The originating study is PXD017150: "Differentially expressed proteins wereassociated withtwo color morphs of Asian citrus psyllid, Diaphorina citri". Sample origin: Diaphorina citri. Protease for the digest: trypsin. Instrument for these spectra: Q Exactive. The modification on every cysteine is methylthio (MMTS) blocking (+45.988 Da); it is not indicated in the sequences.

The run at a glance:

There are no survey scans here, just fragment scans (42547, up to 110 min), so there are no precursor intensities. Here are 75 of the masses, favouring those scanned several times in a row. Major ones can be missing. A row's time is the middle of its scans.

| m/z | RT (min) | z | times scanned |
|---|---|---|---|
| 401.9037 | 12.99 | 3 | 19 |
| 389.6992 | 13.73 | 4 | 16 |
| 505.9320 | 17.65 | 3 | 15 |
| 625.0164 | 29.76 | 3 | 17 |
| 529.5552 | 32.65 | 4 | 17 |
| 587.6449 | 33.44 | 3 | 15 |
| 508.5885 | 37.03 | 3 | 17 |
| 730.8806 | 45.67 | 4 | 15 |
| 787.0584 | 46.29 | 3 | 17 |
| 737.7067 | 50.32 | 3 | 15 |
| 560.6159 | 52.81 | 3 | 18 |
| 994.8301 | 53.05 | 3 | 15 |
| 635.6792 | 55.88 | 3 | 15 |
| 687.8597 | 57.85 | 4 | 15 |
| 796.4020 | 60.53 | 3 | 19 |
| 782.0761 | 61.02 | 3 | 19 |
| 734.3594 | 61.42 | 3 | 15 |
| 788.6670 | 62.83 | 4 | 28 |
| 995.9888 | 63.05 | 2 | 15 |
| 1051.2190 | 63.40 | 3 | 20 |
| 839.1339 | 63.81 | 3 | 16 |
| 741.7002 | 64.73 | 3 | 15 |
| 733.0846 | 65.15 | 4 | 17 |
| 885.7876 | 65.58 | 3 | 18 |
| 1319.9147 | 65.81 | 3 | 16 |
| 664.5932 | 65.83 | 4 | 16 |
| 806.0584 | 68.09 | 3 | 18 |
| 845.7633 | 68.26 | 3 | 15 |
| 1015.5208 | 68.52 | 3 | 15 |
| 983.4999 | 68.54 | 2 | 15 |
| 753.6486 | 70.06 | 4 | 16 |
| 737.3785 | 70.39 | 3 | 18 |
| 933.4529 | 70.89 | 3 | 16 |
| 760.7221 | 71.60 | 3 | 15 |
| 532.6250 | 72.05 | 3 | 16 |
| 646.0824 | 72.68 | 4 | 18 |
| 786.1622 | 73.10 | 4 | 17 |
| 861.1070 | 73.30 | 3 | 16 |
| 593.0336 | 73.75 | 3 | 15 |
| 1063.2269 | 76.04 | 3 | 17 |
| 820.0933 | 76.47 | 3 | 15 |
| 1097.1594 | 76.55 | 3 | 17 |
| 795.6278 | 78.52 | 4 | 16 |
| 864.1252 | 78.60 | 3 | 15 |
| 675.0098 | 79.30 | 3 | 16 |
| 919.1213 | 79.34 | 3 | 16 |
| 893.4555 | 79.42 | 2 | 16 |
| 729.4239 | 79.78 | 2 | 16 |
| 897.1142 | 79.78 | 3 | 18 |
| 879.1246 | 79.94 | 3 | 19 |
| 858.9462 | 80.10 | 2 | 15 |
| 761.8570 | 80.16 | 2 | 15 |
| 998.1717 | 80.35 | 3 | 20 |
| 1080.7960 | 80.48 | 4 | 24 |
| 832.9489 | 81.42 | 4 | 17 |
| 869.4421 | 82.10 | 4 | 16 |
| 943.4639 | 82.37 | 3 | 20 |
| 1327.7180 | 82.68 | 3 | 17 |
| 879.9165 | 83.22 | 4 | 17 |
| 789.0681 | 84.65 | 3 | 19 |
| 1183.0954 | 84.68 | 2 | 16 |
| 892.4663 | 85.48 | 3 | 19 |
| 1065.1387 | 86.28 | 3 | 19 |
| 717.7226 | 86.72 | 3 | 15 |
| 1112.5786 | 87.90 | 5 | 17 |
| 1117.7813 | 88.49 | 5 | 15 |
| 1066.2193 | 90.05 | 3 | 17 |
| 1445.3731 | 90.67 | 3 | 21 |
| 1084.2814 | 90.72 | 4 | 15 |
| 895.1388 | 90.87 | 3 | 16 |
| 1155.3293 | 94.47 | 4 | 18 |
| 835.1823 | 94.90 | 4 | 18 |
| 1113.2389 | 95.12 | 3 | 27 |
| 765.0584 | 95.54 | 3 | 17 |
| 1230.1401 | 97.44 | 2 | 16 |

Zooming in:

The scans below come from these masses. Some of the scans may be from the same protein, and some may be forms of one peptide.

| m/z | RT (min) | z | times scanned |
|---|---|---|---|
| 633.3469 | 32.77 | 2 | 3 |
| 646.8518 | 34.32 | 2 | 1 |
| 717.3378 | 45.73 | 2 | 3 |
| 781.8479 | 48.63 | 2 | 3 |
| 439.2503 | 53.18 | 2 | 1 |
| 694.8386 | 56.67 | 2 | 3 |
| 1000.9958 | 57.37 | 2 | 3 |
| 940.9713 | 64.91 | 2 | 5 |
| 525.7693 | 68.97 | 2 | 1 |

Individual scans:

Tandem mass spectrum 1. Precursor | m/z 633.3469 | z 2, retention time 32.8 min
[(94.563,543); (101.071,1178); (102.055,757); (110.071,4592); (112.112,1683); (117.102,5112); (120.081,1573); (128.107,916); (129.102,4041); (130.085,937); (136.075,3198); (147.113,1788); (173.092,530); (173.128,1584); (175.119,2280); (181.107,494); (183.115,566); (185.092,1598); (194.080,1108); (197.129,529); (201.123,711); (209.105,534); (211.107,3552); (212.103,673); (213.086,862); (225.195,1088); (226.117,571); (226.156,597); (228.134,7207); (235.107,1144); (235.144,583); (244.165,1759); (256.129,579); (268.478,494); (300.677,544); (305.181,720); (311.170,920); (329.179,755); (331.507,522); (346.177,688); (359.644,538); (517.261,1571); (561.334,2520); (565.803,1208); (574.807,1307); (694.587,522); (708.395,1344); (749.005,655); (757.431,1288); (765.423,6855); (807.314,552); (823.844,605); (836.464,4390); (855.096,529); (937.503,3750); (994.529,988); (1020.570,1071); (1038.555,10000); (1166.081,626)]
Annotation: 175.119 is y1 +R | 561.334 is y5 | 708.395 is y6 +F | 765.423 is y7 +G | 836.464 is y8 +A | 937.503 is y9 +T | 1038.555 is y10 +T | 228.134 is b2 +VQ | 329.179 is b3 +T | 574.807 is y11-18^2 | 211.107 is b2-17 | 311.170 is b3-18 | 173.092 is internal TA | 101.071 is imm. Q | 120.081 is imm. F
Top hit: VQTTAGFATTLR
Estimated confidence: near certain

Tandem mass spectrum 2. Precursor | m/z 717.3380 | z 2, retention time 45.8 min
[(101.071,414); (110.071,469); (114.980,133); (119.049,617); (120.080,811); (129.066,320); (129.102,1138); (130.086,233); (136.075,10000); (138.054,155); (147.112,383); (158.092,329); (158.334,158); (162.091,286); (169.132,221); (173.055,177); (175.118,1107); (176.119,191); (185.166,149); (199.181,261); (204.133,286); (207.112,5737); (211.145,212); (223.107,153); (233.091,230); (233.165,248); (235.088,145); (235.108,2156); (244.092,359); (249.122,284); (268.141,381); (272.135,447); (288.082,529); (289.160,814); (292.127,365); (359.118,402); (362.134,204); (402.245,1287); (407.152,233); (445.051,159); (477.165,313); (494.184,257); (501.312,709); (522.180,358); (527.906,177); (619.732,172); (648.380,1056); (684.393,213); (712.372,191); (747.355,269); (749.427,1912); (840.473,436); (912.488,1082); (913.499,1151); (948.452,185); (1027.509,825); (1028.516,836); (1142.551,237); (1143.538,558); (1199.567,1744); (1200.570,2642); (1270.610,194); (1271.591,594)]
Annotation: 175.118 is y1 +R | 289.160 is y2 +N | 402.245 is y3 +I | 501.312 is y4 +V | 648.380 is y5 +F | 749.427 is y6 +T | 912.488 is y7 +Y | 1027.509 is y8 +D | 1142.551 is y9 +D | 1199.567 is y10 +G | 1270.610 is y11 +A | 235.108 is b2 +YA | 292.127 is b3 +G | 407.152 is b4 +D | 522.180 is b5 +D | 158.092 is y1-17 | 272.135 is y2-17 | 207.112 is a2 | 494.184 is a5 | 101.071 is internal AG-28 | 129.066 is internal AG | 173.055 is internal GD | 244.092 is internal AGD | 249.122 is internal TF | 288.082 is internal GDD | 359.118 is internal AGDD | 120.080 is imm. F | 136.075 is imm. Y | 176.119 is y1 isotope | 913.499 is y7 isotope | 1028.516 is y8 isotope
Top hit: YAGDDYTFVINR
Estimated confidence: near certain

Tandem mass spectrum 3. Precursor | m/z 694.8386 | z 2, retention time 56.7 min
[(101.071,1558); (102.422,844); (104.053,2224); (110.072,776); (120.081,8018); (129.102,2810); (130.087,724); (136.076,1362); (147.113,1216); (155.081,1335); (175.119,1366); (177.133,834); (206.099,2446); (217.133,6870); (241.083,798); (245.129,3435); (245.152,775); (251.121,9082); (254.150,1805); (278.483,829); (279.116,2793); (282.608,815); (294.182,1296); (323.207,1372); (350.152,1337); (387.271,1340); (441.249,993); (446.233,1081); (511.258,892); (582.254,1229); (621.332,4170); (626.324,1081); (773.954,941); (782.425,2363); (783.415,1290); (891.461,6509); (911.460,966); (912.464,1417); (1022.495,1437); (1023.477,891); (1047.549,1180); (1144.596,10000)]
Annotation: 147.113 is y1 +K | 294.182 is y2 +F | 441.249 is y3 +F | 626.324 is y5 +NA | 782.425 is y7 +GV | 911.460 is y8 +E | 279.116 is b2 +MF | 350.152 is b3 +A | 129.102 is y1-18 | 130.087 is y1-17 | 1022.495 is y9-17 | 511.258 is y9-18^2 | 251.121 is a2 | 101.071 is imm. Q | 104.053 is imm. M | 120.081 is imm. F
Top hit: MFAQEGVNAFFK
Estimated confidence: near certain

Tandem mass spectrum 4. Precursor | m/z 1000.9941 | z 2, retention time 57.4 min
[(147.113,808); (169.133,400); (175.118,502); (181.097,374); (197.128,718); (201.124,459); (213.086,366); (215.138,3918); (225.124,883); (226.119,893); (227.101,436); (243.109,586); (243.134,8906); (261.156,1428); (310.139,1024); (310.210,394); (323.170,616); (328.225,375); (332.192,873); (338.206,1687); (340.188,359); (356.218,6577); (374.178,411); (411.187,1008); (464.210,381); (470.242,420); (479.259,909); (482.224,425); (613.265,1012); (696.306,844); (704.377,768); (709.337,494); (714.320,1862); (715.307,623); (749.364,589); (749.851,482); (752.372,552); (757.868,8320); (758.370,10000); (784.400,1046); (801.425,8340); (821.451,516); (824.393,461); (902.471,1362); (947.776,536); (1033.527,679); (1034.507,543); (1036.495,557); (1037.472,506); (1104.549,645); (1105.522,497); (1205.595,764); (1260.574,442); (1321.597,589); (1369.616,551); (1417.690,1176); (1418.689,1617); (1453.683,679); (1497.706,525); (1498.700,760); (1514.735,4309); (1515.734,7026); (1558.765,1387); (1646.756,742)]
Annotation: 147.113 is y1 +K | 261.156 is y2 +N | 332.192 is y3 +A | 479.259 is y4 +F | 704.377 is y6 +PQ | 801.425 is y7 +P | 902.471 is y8 +T | 1104.549 is y10 +AM | 1205.595 is y11 +T | 1417.690 is y13 +PD | 709.337 is y13^2 | 1514.735 is y14 +P | 757.868 is y14^2 | 243.134 is b2 +EL | 356.218 is b3 +I | 784.400 is y7-17 | 1497.706 is y14-17 | 225.124 is b2-18 | 338.206 is b3-18 | 215.138 is a2 | 328.225 is a3 | 213.086 is internal PD | 226.119 is internal PQ | 310.139 is internal PPD | 323.170 is internal PPQ | 411.187 is internal PPDT | 470.242 is internal PPQF | 482.224 is internal PPDTA | 613.265 is internal PPDTAM | 758.370 is y14^2 isotope | 1418.689 is y13 isotope | 1498.700 is y14-17 isotope | 1515.734 is y14 isotope
Top hit: ELIMPPDTAMTPPQFANK
Estimated confidence: near certain

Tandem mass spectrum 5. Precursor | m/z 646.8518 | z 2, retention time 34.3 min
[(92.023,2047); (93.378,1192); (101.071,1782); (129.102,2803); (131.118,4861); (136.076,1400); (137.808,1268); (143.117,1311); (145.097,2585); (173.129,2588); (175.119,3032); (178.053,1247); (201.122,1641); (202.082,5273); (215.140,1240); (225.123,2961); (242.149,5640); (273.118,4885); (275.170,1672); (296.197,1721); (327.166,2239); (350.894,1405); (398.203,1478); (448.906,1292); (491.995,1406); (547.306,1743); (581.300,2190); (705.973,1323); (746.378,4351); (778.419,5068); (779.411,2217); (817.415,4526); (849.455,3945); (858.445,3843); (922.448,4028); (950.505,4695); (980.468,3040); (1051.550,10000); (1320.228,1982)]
Annotation: 175.119 is y1 +R | 778.419 is y7 | 849.455 is y8 +A | 950.505 is y9 +T | 1051.550 is y10 +T | 242.149 is b2 +IQ | 581.300 is y11-18^2 | 225.123 is b2-17 | 101.071 is imm. Q
Top hit: IQTTAGFANTLR
Estimated confidence: very likely

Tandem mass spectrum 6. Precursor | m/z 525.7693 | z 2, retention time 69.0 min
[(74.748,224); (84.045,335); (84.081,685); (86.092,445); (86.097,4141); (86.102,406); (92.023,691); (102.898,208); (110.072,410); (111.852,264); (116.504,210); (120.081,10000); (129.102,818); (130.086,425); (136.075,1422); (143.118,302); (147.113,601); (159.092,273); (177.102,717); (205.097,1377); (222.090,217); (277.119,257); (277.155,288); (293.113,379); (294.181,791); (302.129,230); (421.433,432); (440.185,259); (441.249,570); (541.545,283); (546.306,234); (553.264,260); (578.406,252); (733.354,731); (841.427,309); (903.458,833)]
Annotation: 147.113 is y1 +K | 294.181 is y2 +F | 441.249 is y3 +F | 733.354 is y5 +YE | 903.458 is y7 +GL | 205.097 is b2 +FG | 129.102 is y1-18 | 130.086 is y1-17 | 277.155 is y2-17 | 553.264 is y4-17 | 177.102 is a2 | 277.119 is internal EF | 293.113 is internal YE | 84.045 is imm. E-18 | 84.081 is imm. K-17 | 86.097 is imm. L/I | 120.081 is imm. F | 136.075 is imm. Y
Top hit: FGLYEFFK
Estimated confidence: near certain

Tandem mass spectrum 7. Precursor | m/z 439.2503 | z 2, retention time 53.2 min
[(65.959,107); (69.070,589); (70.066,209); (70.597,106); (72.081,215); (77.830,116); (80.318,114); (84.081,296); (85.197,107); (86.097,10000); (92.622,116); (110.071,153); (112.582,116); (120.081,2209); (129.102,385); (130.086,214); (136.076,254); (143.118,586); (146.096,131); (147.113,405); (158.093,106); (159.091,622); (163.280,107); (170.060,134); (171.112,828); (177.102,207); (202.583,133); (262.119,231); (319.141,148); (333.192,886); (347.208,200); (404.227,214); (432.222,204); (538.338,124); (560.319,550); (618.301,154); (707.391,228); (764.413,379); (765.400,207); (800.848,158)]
Annotation: 147.113 is y1 +K | 333.192 is y2 +W | 560.319 is y5 +GGL | 707.391 is y6 +F | 764.413 is y7 +G | 171.112 is b2 +IG | 432.222 is b5 +FGG | 129.102 is y1-18 | 130.086 is y1-17 | 143.118 is a2 | 404.227 is a5 | 262.119 is internal GFG | 319.141 is internal GFGG | 84.081 is imm. K-17 | 86.097 is imm. L/I | 120.081 is imm. F | 159.091 is imm. W
Top hit: IGFGGLWK
Estimated confidence: near certain

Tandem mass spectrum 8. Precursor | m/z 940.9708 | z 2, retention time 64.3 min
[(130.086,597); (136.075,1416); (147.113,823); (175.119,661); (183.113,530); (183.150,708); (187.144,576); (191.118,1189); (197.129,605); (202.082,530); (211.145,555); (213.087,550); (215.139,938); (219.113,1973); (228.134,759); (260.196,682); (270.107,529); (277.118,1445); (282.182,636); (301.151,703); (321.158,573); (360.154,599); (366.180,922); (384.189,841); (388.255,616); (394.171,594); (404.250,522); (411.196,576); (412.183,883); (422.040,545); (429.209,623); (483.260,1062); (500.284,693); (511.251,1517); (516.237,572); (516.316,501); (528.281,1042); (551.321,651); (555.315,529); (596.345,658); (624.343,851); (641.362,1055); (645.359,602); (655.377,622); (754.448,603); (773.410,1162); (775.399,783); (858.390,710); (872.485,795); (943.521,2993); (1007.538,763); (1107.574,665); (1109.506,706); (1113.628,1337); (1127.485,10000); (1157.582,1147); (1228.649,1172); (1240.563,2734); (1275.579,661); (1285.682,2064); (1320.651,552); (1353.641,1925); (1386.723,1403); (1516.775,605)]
Annotation: 147.113 is y1 +K | 260.196 is y2 +L | 404.250 is y4 +GS | 551.321 is y5 +F | 858.390 is y8 +SCA | 1127.485 is y11 +PGD | 1240.563 is y12 +L | 1353.641 is y13 +I | 228.134 is b3 +AGV | 429.209 is b5 +SN | 528.281 is b6 +V | 641.362 is b7 +I | 754.448 is b8 +L | 130.086 is y1-17 | 411.196 is b5-18 | 412.183 is b5-17 | 511.251 is b6-17 | 500.284 is a6 | 270.107 is internal PGD | 301.151 is internal VSN
Top hit: AGVSNVILPGDSCAFGSLK
Estimated confidence: near certain

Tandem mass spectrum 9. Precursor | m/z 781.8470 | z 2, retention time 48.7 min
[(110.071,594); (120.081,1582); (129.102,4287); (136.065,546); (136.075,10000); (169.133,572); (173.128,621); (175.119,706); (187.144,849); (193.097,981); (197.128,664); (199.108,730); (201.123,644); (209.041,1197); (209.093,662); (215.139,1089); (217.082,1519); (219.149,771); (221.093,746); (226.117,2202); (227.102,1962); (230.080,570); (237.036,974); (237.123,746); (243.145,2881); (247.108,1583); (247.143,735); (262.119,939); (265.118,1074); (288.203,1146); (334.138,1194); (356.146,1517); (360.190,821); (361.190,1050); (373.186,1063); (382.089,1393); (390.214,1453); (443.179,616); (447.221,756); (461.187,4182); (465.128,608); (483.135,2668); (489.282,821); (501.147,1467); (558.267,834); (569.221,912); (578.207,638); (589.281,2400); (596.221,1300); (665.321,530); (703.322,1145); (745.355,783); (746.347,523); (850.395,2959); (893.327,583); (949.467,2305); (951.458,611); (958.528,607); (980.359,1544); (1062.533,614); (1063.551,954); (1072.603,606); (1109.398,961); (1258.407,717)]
Annotation: 461.187 is y4 | 589.281 is y5 +K | 703.322 is y6 +N | 850.395 is y7 +F | 949.467 is y8 +V | 1062.533 is y9 +L | 237.036 is b2 +CS | 501.147 is b4 +YT | 217.082 is y2-18 | 443.179 is y4-18 | 382.089 is b3-18 | 483.135 is b4-18 | 596.221 is b5-18 | 209.041 is a2 | 187.144 is internal TL-28 | 197.128 is internal TL-18 | 199.108 is internal PE-28 | 209.093 is internal PE-18 | 215.139 is internal TL | 219.149 is internal VF-28 | 227.102 is internal PE | 237.123 is internal YT-28 | 243.145 is internal NK | 247.108 is internal YT-18 | 247.143 is internal VF | 262.119 is internal FN | 265.118 is internal YT | 356.146 is internal PEE | 390.214 is internal FNK | 489.282 is internal VFNK | 120.081 is imm. F | 136.075 is imm. Y
Top hit: CSYTLVFNKPEES
Estimated confidence: near certain

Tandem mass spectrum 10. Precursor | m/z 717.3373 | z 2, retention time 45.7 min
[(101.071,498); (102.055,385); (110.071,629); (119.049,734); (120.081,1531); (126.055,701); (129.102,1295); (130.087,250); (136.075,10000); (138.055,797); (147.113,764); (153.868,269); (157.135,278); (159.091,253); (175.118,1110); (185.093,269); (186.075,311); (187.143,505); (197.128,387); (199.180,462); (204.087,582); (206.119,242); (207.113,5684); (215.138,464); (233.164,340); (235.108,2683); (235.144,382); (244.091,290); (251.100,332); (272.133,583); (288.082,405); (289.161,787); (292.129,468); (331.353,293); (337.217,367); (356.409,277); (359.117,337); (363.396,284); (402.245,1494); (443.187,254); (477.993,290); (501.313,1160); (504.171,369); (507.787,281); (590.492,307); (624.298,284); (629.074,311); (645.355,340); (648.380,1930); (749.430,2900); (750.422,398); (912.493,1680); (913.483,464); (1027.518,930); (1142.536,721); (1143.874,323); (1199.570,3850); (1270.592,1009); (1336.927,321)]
The same precursor as scan 2 and at about the same time. Recurring here: scan 2's y4, y5, y6, y7, y8, y9, y10 and y11.
Annotation: 175.118 is y1 +R | 289.161 is y2 +N | 402.245 is y3 +I | 501.313 is y4 +V | 648.380 is y5 +F | 749.430 is y6 +T | 912.493 is y7 +Y | 1027.518 is y8 +D | 1142.536 is y9 +D | 1199.570 is y10 +G | 1270.592 is y11 +A | 235.108 is b2 +YA | 292.129 is b3 +G | 272.133 is y2-17 | 504.171 is b5-18 | 207.113 is a2 | 244.091 is internal AGD | 288.082 is internal GDD | 359.117 is internal AGDD | 120.081 is imm. F | 136.075 is imm. Y
Top hit: YAGDDYTFVINR
Estimated confidence: near certain

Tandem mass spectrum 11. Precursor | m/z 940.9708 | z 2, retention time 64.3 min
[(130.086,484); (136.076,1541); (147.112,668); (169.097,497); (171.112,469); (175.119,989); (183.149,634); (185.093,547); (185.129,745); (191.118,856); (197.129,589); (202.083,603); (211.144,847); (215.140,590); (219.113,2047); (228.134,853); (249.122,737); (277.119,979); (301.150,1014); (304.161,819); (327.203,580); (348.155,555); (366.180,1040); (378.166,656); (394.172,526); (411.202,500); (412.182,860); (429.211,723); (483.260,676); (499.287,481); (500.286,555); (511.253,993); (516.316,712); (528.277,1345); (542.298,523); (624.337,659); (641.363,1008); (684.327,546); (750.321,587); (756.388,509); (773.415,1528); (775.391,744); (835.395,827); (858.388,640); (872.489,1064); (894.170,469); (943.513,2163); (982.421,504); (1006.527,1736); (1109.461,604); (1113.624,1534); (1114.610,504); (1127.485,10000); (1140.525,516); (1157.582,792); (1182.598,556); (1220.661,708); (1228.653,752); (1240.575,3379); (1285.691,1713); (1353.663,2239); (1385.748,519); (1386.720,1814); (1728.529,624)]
The same precursor as scan 8 and at about the same time. The peaks in common include scan 8's b5, b6, b7, y1, y8, y11, y12 and y13.
Annotation: 147.112 is y1 +K | 858.388 is y8 | 1127.485 is y11 +PGD | 1240.575 is y12 +L | 1353.663 is y13 +I | 228.134 is b3 +AGV | 429.211 is b5 +SN | 528.277 is b6 +V | 641.363 is b7 +I | 130.086 is y1-17 | 1109.461 is y11-18 | 411.202 is b5-18 | 412.182 is b5-17 | 511.253 is b6-17 | 624.337 is b7-17 | 1006.527 is b11-17 | 500.286 is a6 | 183.149 is internal LP-28 | 191.118 is internal AF-28 | 202.083 is internal SN | 211.144 is internal LP | 219.113 is internal AF | 301.150 is internal VSN | 327.203 is internal NVI
Top hit: AGVSNVILPGDSCAFGSLK
Estimated confidence: very likely

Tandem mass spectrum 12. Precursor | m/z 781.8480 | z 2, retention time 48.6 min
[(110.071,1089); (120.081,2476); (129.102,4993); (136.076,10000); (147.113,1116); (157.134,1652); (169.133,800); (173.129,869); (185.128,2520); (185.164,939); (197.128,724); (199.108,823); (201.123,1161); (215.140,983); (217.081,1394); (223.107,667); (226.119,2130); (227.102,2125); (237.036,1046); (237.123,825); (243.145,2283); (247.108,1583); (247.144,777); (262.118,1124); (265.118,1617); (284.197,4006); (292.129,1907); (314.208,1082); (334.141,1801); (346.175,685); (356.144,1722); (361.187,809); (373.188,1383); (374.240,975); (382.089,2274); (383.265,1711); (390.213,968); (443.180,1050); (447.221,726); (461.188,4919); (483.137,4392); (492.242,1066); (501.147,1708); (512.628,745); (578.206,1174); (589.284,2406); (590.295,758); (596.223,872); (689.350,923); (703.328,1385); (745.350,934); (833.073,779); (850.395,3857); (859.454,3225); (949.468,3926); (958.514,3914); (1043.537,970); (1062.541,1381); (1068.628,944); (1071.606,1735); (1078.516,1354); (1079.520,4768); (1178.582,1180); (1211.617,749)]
Same precursor as scan 9 and at about the same time. The peaks in common include that scan's b2, b4, y4, y5, y6, y7, y8 and y9.
Annotation: 461.188 is y4 | 589.284 is y5 +K | 703.328 is y6 +N | 850.395 is y7 +F | 949.468 is y8 +V | 1062.541 is y9 +L | 237.036 is b2 +CS | 501.147 is b4 +YT | 217.081 is y2-18 | 443.180 is y4-18 | 382.089 is b3-18 | 483.137 is b4-18 | 596.223 is b5-18 | 314.208 is internal TLV | 356.144 is internal PEE | 361.187 is internal VFN | 390.213 is internal FNK | 120.081 is imm. F | 136.076 is imm. Y
Top hit: CSYTLVFNKPEES
Estimated confidence: near certain

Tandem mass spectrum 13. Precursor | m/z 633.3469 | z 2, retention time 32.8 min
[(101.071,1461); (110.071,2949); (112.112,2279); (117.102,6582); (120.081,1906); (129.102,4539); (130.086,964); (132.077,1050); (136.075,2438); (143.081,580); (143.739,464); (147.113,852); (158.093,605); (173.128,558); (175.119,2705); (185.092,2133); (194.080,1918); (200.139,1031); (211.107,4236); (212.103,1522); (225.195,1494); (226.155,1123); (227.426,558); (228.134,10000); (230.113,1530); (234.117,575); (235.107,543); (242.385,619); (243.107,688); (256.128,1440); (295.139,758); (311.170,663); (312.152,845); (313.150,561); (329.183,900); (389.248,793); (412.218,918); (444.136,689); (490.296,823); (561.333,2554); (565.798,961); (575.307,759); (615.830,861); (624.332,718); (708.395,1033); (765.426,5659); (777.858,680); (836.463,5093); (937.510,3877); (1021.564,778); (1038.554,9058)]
Same precursor as scan 1 and at about the same time. Shared peaks include scan 1's b3, y1, y5, y6, y7, y8, y9 and y10.
Annotation: 175.119 is y1 +R | 389.248 is y3 +TL | 490.296 is y4 +T | 561.333 is y5 +A | 708.395 is y6 +F | 765.426 is y7 +G | 836.463 is y8 +A | 937.510 is y9 +T | 1038.554 is y10 +T | 228.134 is b2 +VQ | 329.183 is b3 +T | 158.093 is y1-17 | 575.307 is y11-17^2 | 211.107 is b2-17 | 311.170 is b3-18 | 312.152 is b3-17 | 412.218 is b4-18 | 200.139 is a2 | 624.332 is precursor-18^2 | 212.103 is internal QT-18 | 230.113 is internal QT | 101.071 is imm. Q | 120.081 is imm. F
Top hit: VQTTAGFATTLR
Estimated confidence: near certain

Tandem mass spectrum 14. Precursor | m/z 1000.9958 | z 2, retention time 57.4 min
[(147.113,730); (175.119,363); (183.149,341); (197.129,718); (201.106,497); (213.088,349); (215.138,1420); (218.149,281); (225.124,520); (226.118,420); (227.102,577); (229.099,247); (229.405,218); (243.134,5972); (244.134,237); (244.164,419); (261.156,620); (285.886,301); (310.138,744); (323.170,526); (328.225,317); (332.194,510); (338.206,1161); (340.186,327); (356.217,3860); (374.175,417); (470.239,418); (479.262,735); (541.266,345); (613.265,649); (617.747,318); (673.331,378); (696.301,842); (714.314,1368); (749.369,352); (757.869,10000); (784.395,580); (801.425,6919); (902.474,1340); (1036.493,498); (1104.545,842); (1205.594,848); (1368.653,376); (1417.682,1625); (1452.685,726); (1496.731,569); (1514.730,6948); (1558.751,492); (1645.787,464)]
The same precursor as scan 4 and at about the same time. Recurring here: scan 4's y4, y7, y8, y10, y11, y13, y14 and y14^2.
Annotation: 147.113 is y1 +K | 261.156 is y2 +N | 332.194 is y3 +A | 479.262 is y4 +F | 801.425 is y7 +PPQ | 902.474 is y8 +T | 1104.545 is y10 +AM | 1205.594 is y11 +T | 1417.682 is y13 +PD | 1514.730 is y14 +P | 757.869 is y14^2 | 243.134 is b2 +EL | 356.217 is b3 +I | 784.395 is y7-17 | 1496.731 is y14-18 | 225.124 is b2-18 | 338.206 is b3-18 | 215.138 is a2 | 328.225 is a3 | 201.106 is internal MP-28 | 213.088 is internal PD | 226.118 is internal PQ | 229.099 is internal MP | 310.138 is internal PPD | 323.170 is internal PPQ | 470.239 is internal PPQF | 613.265 is internal PPDTAM
Top hit: ELIMPPDTAMTPPQFANK
Estimated confidence: near certain

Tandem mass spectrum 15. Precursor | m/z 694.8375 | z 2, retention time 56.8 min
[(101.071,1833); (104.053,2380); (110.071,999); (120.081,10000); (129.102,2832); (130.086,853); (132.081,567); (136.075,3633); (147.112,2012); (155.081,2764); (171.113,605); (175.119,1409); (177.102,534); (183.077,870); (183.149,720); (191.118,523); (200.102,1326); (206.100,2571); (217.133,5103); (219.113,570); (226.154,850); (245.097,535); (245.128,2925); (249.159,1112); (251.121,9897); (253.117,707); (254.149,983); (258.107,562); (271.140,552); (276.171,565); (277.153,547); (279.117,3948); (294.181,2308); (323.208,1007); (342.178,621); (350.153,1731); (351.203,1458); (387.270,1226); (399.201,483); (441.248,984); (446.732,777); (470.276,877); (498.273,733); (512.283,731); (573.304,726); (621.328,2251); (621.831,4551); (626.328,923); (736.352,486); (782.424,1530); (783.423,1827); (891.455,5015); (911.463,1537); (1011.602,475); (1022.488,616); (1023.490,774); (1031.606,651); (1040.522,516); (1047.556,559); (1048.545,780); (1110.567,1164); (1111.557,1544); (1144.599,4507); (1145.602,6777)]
Same precursor as scan 3 and at about the same time. The peaks in common include scan 3's b2, b3, y1, y2, y3, y5, y7 and y8.
Annotation: 147.112 is y1 +K | 294.181 is y2 +F | 441.248 is y3 +F | 512.283 is y4 +A | 626.328 is y5 +N | 782.424 is y7 +GV | 911.463 is y8 +E | 1110.567 is y10 +AQ | 279.117 is b2 +MF | 350.153 is b3 +A | 129.102 is y1-18 | 130.086 is y1-17 | 276.171 is y2-18 | 277.153 is y2-17 | 1022.488 is y9-17 | 251.121 is a2 | 271.140 is internal GVN | 342.178 is internal GVNA | 101.071 is imm. Q | 104.053 is imm. M | 120.081 is imm. F | 1023.490 is y9-17 isotope
Top hit: MFAQEGVNAFFK
Estimated confidence: near certain

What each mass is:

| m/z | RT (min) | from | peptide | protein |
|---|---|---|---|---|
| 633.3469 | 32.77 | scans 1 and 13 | VQTTAGFATTLR | Phosphate carrier protein, mitochondrial (A0A1S4EGC2) |
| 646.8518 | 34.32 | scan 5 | IQTTAGFANTLR | a variant or close relative of Phosphate carrier protein, mitochondrial (A0A1S4EGC2) |
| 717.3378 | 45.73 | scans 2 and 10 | YAGDDYTFVINR | Twitchin-like (A0A3Q0J0B8) |
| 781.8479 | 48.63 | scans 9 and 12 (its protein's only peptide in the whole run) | CSYTLVFNKPEES | Ubiquitin-ribosomal protein eS31 fusion protein (Q0PY01) (rests on one peptide) |
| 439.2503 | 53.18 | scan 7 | IGFGGLWK | Phosphate carrier protein, mitochondrial (A0A1S4EGC2) |
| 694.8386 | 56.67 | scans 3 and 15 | MFAQEGVNAFFK | Phosphate carrier protein, mitochondrial (A0A1S4EGC2) |
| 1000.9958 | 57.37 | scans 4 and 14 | ELIMPPDTAMTPPQFANK | Twitchin-like (A0A3Q0J0B8) |
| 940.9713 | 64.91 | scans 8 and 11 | AGVSNVILPGDSCAFGSLK | Phosphate carrier protein, mitochondrial (A0A1S4EGC2) |
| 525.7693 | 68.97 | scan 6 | FGLYEFFK | Phosphate carrier protein, mitochondrial (A0A1S4EGC2) |

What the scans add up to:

- Scans 1, 3, 5, 6, 7, 8, 11, 13 and 15: 6 peptides of Phosphate carrier protein, mitochondrial (LOC103513298, A0A1S4EGC2) or of its close relatives.
- Scans 2, 4, 10 and 14: 2 peptides of Twitchin-like (LOC103512724, A0A3Q0J0B8). These scans cover residues 1045-1056 and 1311-1328 of its 1439 residues.